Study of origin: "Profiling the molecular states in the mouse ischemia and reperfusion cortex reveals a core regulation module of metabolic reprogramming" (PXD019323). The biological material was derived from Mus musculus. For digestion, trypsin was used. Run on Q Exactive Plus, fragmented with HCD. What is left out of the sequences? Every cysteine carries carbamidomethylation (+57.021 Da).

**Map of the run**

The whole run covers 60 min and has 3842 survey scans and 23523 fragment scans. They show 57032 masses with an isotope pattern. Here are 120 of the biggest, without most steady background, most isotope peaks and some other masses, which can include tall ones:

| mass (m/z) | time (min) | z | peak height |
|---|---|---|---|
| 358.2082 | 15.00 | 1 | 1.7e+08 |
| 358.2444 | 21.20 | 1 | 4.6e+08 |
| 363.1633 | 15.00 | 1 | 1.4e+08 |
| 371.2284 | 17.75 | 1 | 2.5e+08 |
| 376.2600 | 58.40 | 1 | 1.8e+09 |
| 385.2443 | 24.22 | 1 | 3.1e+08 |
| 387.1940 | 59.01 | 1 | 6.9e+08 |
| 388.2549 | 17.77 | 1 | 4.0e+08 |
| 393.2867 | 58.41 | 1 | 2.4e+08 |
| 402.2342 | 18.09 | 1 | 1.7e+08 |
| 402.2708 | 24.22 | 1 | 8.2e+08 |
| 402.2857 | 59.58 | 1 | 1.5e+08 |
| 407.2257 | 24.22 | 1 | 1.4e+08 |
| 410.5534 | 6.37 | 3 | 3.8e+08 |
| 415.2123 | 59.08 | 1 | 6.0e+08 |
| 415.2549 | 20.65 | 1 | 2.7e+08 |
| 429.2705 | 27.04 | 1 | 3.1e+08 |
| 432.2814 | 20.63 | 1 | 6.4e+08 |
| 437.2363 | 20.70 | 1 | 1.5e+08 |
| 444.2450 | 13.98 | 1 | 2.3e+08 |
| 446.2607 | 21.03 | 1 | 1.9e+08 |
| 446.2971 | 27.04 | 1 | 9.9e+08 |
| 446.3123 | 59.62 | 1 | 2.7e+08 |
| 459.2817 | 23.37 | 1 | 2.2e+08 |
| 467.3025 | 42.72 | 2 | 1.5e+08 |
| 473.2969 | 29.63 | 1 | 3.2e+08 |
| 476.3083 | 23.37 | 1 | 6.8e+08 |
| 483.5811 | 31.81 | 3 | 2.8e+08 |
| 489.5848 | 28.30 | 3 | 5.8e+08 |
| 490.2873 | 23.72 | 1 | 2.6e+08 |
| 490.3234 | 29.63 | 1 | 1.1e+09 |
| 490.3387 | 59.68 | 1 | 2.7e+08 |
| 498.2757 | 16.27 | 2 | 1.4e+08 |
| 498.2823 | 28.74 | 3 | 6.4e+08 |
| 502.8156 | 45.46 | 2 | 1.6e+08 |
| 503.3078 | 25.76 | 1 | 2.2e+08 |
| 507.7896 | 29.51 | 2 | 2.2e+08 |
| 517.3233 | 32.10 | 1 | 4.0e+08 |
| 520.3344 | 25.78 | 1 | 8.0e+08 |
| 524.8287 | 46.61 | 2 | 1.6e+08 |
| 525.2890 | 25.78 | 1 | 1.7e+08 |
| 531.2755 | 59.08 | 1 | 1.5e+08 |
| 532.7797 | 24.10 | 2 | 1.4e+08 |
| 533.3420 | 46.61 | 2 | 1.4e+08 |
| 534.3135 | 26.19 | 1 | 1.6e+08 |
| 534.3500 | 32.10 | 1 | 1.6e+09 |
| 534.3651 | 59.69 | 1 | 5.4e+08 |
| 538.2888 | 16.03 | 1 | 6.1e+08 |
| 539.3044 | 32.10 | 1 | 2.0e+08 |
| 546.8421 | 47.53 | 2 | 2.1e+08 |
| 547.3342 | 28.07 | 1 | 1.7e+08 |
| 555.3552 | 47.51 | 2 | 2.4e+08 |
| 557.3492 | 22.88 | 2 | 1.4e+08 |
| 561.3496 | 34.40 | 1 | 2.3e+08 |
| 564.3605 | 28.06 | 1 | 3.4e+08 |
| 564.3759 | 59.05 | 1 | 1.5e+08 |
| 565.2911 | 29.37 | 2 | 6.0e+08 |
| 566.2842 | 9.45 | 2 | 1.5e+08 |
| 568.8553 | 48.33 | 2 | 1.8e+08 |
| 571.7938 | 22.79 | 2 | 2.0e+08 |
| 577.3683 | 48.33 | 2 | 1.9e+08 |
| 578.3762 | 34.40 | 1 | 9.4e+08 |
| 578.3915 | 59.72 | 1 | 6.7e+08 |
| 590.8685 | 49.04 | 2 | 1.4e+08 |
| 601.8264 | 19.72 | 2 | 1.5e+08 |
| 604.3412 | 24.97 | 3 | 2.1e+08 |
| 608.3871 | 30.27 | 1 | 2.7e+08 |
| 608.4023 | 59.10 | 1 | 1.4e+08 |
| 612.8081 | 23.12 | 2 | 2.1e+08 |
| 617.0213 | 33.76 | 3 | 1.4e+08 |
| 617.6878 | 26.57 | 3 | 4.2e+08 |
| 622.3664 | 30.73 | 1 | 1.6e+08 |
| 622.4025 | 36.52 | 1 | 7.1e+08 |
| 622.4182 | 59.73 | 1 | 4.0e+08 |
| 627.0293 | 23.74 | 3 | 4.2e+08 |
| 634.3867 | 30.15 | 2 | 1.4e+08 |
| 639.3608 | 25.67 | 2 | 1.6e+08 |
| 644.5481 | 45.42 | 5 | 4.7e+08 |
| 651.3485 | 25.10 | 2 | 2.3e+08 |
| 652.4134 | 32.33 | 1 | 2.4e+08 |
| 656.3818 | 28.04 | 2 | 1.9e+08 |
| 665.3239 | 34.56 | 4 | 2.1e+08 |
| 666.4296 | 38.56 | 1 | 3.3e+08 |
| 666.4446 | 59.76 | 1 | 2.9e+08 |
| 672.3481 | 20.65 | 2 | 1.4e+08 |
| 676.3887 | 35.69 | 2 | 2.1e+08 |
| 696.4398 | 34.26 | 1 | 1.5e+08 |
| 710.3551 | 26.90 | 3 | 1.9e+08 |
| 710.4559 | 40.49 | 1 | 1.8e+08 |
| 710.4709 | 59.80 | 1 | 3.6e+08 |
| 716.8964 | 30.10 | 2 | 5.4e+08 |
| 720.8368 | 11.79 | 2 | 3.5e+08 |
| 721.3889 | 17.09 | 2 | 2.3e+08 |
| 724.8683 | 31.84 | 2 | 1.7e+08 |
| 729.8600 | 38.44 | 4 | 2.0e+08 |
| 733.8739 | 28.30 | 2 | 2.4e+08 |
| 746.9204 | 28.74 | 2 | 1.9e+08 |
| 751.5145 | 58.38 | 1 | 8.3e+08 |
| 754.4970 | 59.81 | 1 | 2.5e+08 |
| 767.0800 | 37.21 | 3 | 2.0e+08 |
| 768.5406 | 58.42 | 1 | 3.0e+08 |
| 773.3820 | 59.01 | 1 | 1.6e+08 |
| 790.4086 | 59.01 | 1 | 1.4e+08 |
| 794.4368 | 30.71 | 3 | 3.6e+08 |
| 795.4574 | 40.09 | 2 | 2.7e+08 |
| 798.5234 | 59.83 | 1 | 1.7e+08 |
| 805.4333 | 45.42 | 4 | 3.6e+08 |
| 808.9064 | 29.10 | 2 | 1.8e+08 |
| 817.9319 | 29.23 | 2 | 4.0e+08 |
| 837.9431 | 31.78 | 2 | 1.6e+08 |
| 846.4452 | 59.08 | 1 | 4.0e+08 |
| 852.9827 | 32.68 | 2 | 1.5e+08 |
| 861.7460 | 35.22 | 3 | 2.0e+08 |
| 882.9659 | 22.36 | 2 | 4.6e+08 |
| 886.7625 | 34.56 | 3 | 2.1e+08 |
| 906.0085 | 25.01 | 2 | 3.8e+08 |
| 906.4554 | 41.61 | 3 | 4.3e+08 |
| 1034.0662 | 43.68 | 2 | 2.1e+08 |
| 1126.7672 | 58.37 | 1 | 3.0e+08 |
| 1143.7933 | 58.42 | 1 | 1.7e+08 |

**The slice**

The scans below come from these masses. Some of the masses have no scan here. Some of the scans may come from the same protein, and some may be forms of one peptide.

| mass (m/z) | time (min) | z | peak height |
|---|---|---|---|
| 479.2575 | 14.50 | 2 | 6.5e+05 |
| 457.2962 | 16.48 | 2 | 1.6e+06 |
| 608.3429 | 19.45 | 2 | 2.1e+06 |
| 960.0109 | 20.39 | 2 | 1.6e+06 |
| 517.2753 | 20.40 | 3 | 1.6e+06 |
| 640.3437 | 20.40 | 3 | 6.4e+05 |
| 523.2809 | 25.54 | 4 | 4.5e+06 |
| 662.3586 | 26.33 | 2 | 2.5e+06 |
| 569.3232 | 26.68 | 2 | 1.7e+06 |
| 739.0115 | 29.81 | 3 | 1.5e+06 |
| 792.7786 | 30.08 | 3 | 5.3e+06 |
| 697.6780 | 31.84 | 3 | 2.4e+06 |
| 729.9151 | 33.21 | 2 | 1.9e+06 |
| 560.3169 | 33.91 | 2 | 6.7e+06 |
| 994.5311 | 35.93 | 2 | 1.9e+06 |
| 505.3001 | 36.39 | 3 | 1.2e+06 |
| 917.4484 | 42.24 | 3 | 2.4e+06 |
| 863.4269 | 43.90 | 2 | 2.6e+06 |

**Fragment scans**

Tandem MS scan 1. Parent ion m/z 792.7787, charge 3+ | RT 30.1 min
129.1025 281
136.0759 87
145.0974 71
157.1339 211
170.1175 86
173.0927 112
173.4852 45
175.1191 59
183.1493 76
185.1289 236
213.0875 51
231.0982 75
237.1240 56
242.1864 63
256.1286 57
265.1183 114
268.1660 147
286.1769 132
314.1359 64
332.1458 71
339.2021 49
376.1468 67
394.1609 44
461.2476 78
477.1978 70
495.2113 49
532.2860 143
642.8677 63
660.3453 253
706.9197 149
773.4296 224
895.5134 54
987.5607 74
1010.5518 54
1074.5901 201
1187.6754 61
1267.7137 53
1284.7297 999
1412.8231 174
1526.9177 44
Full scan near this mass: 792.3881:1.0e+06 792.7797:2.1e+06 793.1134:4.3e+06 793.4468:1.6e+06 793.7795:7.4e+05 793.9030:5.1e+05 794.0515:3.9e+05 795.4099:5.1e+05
Labelled peaks:
mz,ion
175.1191,y(1) +R
461.2476,y(4) +TNA
532.2860,y(5) +A
660.3453,y(6) +Q
773.4296,y(7) +L
987.5607,y(8) +K(hib)
1074.5901,y(9) +S
1187.6754,y(10) +I
1284.7297,y(11) +P
642.8677,y(11)++
1412.8231,y(12) +K
706.9197,y(12)++
895.5134,y(15)++ +TYI
1010.5518,y(17)++ +TE
185.1289,b(2) +LA
286.1769,b(3) +T
1267.7137,y(11)-NH3
268.1660,b(3)-H2O
339.2021,b(4)-H2O
157.1339,a(2)
145.0974,int(AT-CO)
173.0927,int(AT)
213.0875,int(TE-H2O)
231.0982,int(TE)
237.1240,int(TY-CO)
242.1864,int(IK)
265.1183,int(TY)
314.1359,int(TET-H2O)
332.1458,int(TET)
394.1609,int(ETY)
495.2113,int(TETY)
136.0759,immonium Y
Putative IDs:
1) LATATETYIKPISK(hib)LQATNAR (good)

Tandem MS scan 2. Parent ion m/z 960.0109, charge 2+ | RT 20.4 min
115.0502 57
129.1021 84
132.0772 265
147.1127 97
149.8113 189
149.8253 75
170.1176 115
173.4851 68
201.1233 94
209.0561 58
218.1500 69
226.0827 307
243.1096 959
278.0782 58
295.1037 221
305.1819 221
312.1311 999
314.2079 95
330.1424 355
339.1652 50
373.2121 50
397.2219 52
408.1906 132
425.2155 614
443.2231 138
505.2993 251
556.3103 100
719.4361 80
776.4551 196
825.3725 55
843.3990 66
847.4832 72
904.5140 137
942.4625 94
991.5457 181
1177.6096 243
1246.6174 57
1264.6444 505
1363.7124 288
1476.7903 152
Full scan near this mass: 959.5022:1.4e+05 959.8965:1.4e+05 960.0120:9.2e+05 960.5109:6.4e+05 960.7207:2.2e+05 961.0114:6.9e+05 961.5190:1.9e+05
Labelled peaks:
mz,ion
147.1127,y(1) +K
218.1500,y(2) +A
305.1819,y(3) +S
505.2993,y(5) +TV
719.4361,y(6) +K(hib)
776.4551,y(7) +G
847.4832,y(8) +A
904.5140,y(9) +G
991.5457,y(10) +S
1177.6096,y(12) +GE
1264.6444,y(13) +S
1363.7124,y(14) +V
1476.7903,y(15) +I
243.1096,b(2) +NQ
330.1424,b(3) +S
443.2231,b(4) +I
556.3103,b(5) +I
129.1021,y(1)-H2O
201.1233,y(2)-NH3
1246.6174,y(13)-H2O
226.0827,b(2)-NH3
312.1311,b(3)-H2O
425.2155,b(4)-H2O
314.2079,int(SII)
373.2121,int(GK(hib)T)
Putative IDs:
1) NQSIIVSGESGAGK(hib)TVSAK (good)

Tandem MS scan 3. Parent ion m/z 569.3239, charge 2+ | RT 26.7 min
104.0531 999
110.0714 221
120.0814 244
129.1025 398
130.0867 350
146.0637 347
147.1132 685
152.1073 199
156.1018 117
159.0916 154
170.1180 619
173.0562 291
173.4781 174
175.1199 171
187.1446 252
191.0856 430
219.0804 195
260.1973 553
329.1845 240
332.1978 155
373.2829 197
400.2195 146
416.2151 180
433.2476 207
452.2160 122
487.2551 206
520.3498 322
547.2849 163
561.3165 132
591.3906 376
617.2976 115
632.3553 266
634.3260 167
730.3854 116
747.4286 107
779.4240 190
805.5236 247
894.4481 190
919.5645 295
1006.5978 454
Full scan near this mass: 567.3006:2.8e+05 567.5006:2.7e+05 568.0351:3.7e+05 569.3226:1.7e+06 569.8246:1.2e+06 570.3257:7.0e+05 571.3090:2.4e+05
Labelled peaks:
mz,ion
147.1132,y(1) +K
260.1973,y(2) +I
373.2829,y(3) +I
520.3498,y(4) +F
591.3906,y(5) +A
805.5236,y(6) +K(hib)
919.5645,y(7) +N
1006.5978,y(8) +S
219.0804,b(2) +MS
129.1025,y(1)-H2O
130.0867,y(1)-NH3
191.0856,a(2)
329.1845,int(NK(hib))
332.1978,int(AFI)
400.2195,int(NK(hib)A)
416.2151,int(SNK(hib))
433.2476,int(K(hib)AF)
487.2551,int(SNK(hib)A)
104.0531,immonium M
120.0814,immonium F
Putative IDs:
1) MSNK(hib)AFIIK (good)

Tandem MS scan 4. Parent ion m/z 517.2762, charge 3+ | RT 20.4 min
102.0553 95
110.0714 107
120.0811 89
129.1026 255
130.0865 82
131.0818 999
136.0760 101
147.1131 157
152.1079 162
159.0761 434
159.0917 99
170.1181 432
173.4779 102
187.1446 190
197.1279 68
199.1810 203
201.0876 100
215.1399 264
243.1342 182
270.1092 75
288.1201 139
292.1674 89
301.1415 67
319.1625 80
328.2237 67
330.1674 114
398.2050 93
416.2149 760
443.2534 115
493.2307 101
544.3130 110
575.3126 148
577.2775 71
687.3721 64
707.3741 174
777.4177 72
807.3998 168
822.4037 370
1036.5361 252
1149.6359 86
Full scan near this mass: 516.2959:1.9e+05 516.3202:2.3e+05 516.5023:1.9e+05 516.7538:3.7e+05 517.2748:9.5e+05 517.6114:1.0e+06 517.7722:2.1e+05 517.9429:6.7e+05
Labelled peaks:
mz,ion
147.1131,y(1) +K
319.1625,y(3) +GD
416.2149,y(4) +P
544.3130,y(5) +K
707.3741,y(6) +Y
822.4037,y(7) +D
1036.5361,y(8) +K(hib)
575.3126,y(9)++ +L
159.0761,b(2) +SA
288.1201,b(3) +E
129.1026,y(1)-H2O
130.0865,y(1)-NH3
398.2050,y(4)-H2O
687.3721,y(11)-H2O++
270.1092,b(3)-H2O
131.0818,a(2)
201.0876,int(AE)
215.1399,int(EL-CO)
243.1342,int(EL)
292.1674,int(YK)
328.2237,int(LK(hib))
330.1674,int(K(hib)D)
443.2534,int(LK(hib)D)
493.2307,int(K(hib)DY)
102.0553,immonium E
136.0760,immonium Y
Putative IDs:
1) SAELLK(hib)DYKPGDK (good)

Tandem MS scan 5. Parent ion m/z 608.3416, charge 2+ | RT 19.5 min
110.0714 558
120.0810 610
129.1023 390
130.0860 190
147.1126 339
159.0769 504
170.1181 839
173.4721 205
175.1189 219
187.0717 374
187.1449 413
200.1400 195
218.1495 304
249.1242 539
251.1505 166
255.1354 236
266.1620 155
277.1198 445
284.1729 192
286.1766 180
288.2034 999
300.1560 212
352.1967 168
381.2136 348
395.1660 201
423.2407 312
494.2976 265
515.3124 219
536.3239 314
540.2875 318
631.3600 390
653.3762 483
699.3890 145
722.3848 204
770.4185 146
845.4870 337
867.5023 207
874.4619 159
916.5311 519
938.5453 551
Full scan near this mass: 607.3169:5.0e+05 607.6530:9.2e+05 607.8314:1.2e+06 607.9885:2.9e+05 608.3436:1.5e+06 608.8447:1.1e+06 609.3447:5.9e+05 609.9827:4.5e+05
Labelled peaks:
mz,ion
147.1126,y(1) +K
218.1495,y(2) +A
381.2136,y(3) +Y
494.2976,y(4) +I
631.3600,y(5) +H
845.4870,y(6) +K(hib)
423.2407,y(6)++
916.5311,y(7) +A
515.3124,y(8)++ +L
187.0717,b(2) +DA
300.1560,b(3) +L
722.3848,b(6) +AK(hib)H
129.1023,y(1)-H2O
130.0860,y(1)-NH3
200.1400,y(2)-H2O
159.0769,a(2)
536.3239,int(LAK(hib)H)
110.0714,immonium H
Putative IDs:
1) DALAK(hib)HIYAK (good)

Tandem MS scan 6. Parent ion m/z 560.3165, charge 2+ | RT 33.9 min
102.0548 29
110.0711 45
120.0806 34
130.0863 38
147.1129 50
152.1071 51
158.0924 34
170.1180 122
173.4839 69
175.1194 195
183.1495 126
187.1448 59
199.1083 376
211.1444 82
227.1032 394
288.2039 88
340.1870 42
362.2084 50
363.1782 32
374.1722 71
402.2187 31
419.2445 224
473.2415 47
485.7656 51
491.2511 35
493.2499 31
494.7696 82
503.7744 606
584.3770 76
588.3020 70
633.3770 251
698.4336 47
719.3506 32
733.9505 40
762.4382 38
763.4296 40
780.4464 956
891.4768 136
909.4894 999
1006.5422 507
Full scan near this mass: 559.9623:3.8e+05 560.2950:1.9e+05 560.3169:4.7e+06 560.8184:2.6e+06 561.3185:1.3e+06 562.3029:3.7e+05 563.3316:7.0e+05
Labelled peaks:
mz,ion
175.1194,y(1) +R
288.2039,y(2) +L
419.2445,y(3) +M
633.3770,y(4) +K(hib)
780.4464,y(5) +F
909.4894,y(6) +E
1006.5422,y(7) +P
503.7744,y(7)++
211.1444,b(2) +LP
340.1870,b(3) +E
158.0924,y(1)-NH3
402.2187,y(3)-NH3
891.4768,y(6)-H2O
494.7696,y(7)-H2O++
183.1495,a(2)
199.1083,int(PE-CO)
227.1032,int(PE)
362.2084,int(FK(hib))
374.1722,int(PEF)
473.2415,int(EFK(hib)-H2O)
491.2511,int(EFK(hib))
493.2499,int(FK(hib)M)
588.3020,int(PEFK(hib))
102.0548,immonium E
120.0806,immonium F
Putative IDs:
1) LPEFK(hib)MLR (good)

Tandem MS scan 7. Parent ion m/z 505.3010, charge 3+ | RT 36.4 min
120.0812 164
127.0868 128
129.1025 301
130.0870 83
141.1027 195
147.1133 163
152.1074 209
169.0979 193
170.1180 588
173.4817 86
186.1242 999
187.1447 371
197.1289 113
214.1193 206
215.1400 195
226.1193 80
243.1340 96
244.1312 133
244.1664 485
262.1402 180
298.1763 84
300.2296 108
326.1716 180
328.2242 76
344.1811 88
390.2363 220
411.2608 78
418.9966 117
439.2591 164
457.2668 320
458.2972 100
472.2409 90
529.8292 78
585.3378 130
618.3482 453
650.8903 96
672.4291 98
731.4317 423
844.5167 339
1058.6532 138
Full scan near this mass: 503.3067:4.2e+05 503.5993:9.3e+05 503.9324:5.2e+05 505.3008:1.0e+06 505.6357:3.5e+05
Labelled peaks:
mz,ion
147.1133,y(1) +K
262.1402,y(2) +D
390.2363,y(3) +K
618.3482,y(5) +LD
731.4317,y(6) +I
844.5167,y(7) +L
1058.6532,y(8) +K(hib)
529.8292,y(8)++
650.8903,y(10)++ +LE
214.1193,b(2) +NV
129.1025,y(1)-H2O
130.0870,y(1)-NH3
244.1312,y(2)-H2O
186.1242,a(2)
215.1400,int(LE-CO)
243.1340,int(LE)
300.2296,int(K(hib)L-CO)
326.1716,int(EK(hib)-H2O)
328.2242,int(K(hib)L)
344.1811,int(EK(hib))
439.2591,int(LEK(hib)-H2O)
457.2668,int(LEK(hib))
472.2409,int(LDKD)
Putative IDs:
1) NVLEK(hib)LILDKDK (good)

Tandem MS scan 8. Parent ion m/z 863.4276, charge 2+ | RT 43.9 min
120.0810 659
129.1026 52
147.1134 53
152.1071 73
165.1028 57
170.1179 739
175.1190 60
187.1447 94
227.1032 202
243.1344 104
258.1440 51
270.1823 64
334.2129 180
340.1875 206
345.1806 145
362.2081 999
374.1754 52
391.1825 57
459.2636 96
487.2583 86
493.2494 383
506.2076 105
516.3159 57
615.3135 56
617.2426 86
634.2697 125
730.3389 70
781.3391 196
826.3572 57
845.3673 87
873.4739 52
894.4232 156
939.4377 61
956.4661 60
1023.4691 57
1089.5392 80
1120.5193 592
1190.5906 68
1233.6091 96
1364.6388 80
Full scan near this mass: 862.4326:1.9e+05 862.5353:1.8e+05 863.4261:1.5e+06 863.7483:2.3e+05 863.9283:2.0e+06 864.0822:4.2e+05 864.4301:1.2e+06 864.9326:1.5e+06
Labelled peaks:
mz,ion
147.1134,y(1) +K
391.1825,y(3) +DE
506.2076,y(4) +D
634.2697,y(5) +Q
781.3391,y(6) +F
894.4232,y(7) +L
1023.4691,y(8) +E
1120.5193,y(9) +P
1233.6091,y(10) +L
1364.6388,y(11) +M
362.2081,b(2) +FK(hib)
493.2494,b(3) +M
129.1026,y(1)-H2O
258.1440,y(2)-H2O
617.2426,y(5)-NH3
345.1806,b(2)-NH3
334.2129,a(2)
227.1032,int(PE)
243.1344,int(EL)
340.1875,int(LPE)
459.2636,int(K(hib)ML)
487.2583,int(PELF)
615.3135,int(PELFQ)
730.3389,int(PELFQD)
120.0810,immonium F
Putative IDs:
1) FK(hib)MLPELFQDDEK (good)

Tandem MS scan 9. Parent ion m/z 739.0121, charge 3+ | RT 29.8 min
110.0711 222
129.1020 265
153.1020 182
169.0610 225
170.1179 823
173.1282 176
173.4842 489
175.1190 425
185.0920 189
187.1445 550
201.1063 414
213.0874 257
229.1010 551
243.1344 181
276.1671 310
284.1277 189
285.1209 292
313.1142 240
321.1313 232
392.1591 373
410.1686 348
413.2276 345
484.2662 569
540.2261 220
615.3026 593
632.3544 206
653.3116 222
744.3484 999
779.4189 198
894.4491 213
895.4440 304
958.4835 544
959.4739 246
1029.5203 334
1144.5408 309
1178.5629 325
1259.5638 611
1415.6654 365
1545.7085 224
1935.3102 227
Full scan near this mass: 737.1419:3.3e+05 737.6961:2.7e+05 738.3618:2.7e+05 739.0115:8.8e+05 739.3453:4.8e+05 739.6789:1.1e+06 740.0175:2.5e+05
Labelled peaks:
mz,ion
175.1190,y(1) +R
276.1671,y(2) +T
413.2276,y(3) +H
484.2662,y(4) +A
615.3026,y(5) +M
744.3484,y(6) +E
958.4835,y(7) +K(hib)
1029.5203,y(8) +A
1144.5408,y(9) +D
1259.5638,y(10) +D
1415.6654,y(12) +GV
169.0610,b(2)-NH3
313.1142,b(4)-NH3
410.1686,b(5)-NH3
540.2261,b(6)-H2O
653.3116,b(7)-H2O
185.0920,int(SP)
201.1063,int(PM-CO)
229.1010,int(PM)
243.1344,int(IE)
110.0711,immonium H
Putative IDs:
1) QGGSPMIEGVDDAK(hib)EMAHTR (good)

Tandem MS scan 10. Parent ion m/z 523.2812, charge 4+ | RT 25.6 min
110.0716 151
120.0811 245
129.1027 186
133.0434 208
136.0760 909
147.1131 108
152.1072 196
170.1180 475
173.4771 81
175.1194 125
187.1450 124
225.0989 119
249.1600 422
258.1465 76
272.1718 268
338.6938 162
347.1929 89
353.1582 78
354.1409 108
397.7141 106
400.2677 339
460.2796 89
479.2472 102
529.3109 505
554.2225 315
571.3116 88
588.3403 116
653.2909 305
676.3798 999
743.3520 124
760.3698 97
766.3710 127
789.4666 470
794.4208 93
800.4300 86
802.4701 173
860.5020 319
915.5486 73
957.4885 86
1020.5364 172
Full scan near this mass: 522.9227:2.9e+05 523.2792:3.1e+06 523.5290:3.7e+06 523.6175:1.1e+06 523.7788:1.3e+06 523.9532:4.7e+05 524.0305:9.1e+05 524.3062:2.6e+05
Labelled peaks:
mz,ion
175.1194,y(1) +R
272.1718,y(2) +P
400.2677,y(3) +K
529.3109,y(4) +E
676.3798,y(5) +F
338.6938,y(5)++
789.4666,y(6) +L
860.5020,y(7) +A
1020.5364,y(8) +C
249.1600,a(2)
258.1465,int(EK)
353.1582,int(NTH)
110.0716,immonium H
120.0811,immonium F
133.0434,immonium C(cam)
136.0760,immonium Y
Putative IDs:
1) LYNTHLNK(hib)CALFEKPR (good)

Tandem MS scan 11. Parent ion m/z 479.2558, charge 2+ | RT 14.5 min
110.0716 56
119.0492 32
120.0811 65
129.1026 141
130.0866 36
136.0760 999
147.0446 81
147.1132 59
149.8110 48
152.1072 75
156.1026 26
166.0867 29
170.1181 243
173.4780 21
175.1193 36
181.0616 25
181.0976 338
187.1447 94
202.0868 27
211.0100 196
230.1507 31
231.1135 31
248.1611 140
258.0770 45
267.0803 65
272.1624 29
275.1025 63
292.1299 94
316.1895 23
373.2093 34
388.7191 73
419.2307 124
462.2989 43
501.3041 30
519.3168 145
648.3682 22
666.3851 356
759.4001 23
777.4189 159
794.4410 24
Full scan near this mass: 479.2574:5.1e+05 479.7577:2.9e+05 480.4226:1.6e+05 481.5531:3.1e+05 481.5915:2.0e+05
Labelled peaks:
mz,ion
147.1132,y(1) +K
248.1611,y(2) +T
462.2989,y(3) +K(hib)
519.3168,y(4) +G
666.3851,y(5) +F
794.4410,y(6) +Q
292.1299,b(2) +YQ
129.1026,y(1)-H2O
130.0866,y(1)-NH3
230.1507,y(2)-H2O
501.3041,y(4)-H2O
648.3682,y(5)-H2O
777.4189,y(6)-NH3
388.7191,y(6)-H2O++
275.1025,b(2)-NH3
272.1624,int(GK(hib))
316.1895,int(K(hib)T)
373.2093,int(GK(hib)T)
419.2307,int(FGK(hib))
120.0811,immonium F
136.0760,immonium Y
Putative IDs:
1) YQFGK(hib)TK (good)

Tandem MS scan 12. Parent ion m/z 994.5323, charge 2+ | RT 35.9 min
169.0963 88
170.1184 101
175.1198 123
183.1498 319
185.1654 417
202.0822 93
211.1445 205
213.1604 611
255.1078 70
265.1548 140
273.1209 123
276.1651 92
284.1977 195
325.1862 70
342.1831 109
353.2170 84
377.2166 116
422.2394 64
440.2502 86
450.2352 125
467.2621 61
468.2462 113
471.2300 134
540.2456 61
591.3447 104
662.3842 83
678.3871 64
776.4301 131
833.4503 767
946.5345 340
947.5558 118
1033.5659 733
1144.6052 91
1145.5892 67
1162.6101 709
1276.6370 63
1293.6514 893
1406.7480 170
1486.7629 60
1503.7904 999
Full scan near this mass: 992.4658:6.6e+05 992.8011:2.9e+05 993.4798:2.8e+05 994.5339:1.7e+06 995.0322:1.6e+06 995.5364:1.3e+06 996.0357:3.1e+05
Labelled peaks:
mz,ion
175.1198,y(1) +R
276.1651,y(2) +T
377.2166,y(3) +T
591.3447,y(4) +K(hib)
662.3842,y(5) +A
776.4301,y(6) +N
833.4503,y(7) +G
946.5345,y(8) +I
1033.5659,y(9) +S
1162.6101,y(10) +E
1293.6514,y(11) +M
1406.7480,y(12) +I
1503.7904,y(13) +P
213.1604,b(2) +VL
284.1977,b(3) +A
1144.6052,y(10)-H2O
1145.5892,y(10)-NH3
1486.7629,y(13)-NH3
353.2170,b(4)-H2O
467.2621,b(5)-H2O
468.2462,b(5)-NH3
678.3871,b(7)-NH3
185.1654,a(2)
183.1498,int(PI-CO)
202.0822,int(SN)
211.1445,int(PI)
255.1078,int(ASN-H2O)
273.1209,int(ASN)
325.1862,int(NPI)
342.1831,int(PIM)
471.2300,int(PIME)
Putative IDs:
1) VLASNPIMESIGNAK(hib)TTR (good)

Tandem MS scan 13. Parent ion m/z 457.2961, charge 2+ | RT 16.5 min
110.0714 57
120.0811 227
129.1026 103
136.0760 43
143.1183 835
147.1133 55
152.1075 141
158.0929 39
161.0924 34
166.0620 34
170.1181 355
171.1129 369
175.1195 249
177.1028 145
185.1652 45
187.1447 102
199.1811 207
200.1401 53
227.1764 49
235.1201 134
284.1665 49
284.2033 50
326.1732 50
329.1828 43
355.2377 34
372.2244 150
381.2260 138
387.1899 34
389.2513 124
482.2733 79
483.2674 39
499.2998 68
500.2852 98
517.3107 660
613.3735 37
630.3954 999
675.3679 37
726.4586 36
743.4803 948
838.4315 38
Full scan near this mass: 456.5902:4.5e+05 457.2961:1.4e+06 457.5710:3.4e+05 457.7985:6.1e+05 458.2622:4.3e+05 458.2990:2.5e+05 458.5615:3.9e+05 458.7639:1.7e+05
Labelled peaks:
mz,ion
175.1195,y(1) +R
389.2513,y(2) +K(hib)
517.3107,y(3) +Q
630.3954,y(4) +I
743.4803,y(5) +I
171.1129,b(2) +AV
158.0929,y(1)-NH3
372.2244,y(2)-NH3
499.2998,y(3)-H2O
500.2852,y(3)-NH3
613.3735,y(4)-NH3
726.4586,y(5)-NH3
143.1183,a(2)
199.1811,int(II-CO)
227.1764,int(II)
355.2377,int(IIQ)
Putative IDs:
1) AVIIQK(hib)R (good)

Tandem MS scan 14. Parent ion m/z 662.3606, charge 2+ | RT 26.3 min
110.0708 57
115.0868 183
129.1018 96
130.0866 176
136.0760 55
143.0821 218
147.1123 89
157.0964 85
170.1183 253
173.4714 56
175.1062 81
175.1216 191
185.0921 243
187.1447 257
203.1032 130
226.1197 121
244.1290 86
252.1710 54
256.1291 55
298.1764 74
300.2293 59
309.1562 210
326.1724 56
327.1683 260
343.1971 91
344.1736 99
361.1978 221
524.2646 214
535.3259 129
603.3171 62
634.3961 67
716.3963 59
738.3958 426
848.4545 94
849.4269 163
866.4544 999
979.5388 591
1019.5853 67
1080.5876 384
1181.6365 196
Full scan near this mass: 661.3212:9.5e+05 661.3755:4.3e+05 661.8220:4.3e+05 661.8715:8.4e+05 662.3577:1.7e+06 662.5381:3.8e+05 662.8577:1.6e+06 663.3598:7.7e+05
Labelled peaks:
mz,ion
175.1216,y(1) +R
361.1978,y(2) +W
524.2646,y(3) +Y
738.3958,y(4) +K(hib)
866.4544,y(5) +Q
979.5388,y(6) +I
1080.5876,y(7) +T
1181.6365,y(8) +T
143.0821,b(2) +AA
244.1290,b(3) +T
344.1736,y(2)-NH3
849.4269,y(5)-NH3
226.1197,b(3)-H2O
327.1683,b(4)-H2O
115.0868,a(2)
185.0921,int(TT-H2O)
203.1032,int(TT)
343.1971,int(QK(hib))
136.0760,immonium Y
Putative IDs:
1) AATTIQK(hib)YWR (good)

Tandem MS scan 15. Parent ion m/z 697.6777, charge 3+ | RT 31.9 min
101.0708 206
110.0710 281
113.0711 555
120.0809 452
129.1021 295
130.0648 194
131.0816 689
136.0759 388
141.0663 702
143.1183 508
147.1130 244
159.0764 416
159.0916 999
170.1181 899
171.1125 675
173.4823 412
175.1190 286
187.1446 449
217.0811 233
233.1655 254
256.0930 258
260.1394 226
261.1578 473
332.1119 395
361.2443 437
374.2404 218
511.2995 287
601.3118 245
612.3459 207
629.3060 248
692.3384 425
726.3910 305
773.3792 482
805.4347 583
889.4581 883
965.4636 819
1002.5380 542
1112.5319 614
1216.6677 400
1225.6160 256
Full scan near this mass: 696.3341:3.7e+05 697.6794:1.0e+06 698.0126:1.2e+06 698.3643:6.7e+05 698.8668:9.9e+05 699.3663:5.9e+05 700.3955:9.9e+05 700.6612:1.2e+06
Labelled peaks:
mz,ion
147.1130,y(1) +K
261.1578,y(2) +N
131.0816,y(2)++
374.2404,y(3) +L
511.2995,y(4) +H
612.3459,y(5) +T
726.3910,y(6) +N
889.4581,y(7) +Y
1002.5380,y(8) +L
1216.6677,y(9) +K(hib)
159.0764,b(2) +GT
129.1021,y(1)-H2O
141.0663,b(2)-H2O
256.0930,b(3)-H2O
217.0811,int(TD)
332.1119,int(TDD)
101.0708,immonium Q
110.0710,immonium H
136.0759,immonium Y
159.0916,immonium W
Putative IDs:
1) GTDDTWAQK(hib)LYNTHLNK (good)

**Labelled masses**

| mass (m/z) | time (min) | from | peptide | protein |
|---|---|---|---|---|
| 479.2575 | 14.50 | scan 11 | YQFGK(hib)TK | Myo5a |
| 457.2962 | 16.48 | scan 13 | AVIIQK(hib)R | Myo5a |
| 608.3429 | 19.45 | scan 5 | DALAK(hib)HIYAK | Myo5a |
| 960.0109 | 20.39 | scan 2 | NQSIIVSGESGAGK(hib)TVSAK | Myo5a (or a close relative) |
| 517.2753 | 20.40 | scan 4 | SAELLK(hib)DYKPGDK | Myo5a |
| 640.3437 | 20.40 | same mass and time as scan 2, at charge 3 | NQSIIVSGESGAGK(hib)TVSAK | Myo5a (or a close relative) |
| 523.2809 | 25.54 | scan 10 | LYNTHLNK(hib)CALFEKPR | Myo5a |
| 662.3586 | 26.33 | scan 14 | AATTIQK(hib)YWR | Myo5a |
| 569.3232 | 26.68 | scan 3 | MSNK(hib)AFIIK | Myo5a |
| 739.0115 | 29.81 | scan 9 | QGGSPMIEGVDDAK(hib)EMAHTR | Myo5a |
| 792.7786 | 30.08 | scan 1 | LATATETYIKPISK(hib)LQATNAR | Myo5a |
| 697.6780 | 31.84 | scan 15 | GTDDTWAQK(hib)LYNTHLNK | Myo5a |
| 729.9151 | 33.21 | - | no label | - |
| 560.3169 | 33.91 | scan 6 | LPEFK(hib)MLR | Myo5a |
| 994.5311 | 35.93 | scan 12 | VLASNPIMESIGNAK(hib)TTR | Myo5a |
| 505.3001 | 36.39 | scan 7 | NVLEK(hib)LILDKDK | Myo5a |
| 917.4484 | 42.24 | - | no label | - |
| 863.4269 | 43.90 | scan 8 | FK(hib)MLPELFQDDEK | Myo5a |

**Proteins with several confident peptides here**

- Scans 1, 2, 3, 4, 5, 6, 7, 8, 9, 10, 11, 12, 13, 14 and 15: 15 peptides of Unconventional myosin-Va (Myo5a, Q99104). These scans cover residues 24-36, 156-174, 196-213, 271-278, 290-309, 380-410, 518-551, 585-597, 729-747, 817-826 and 866-872 of its 1853 residues. 1 of the peptides could also come from a close relative.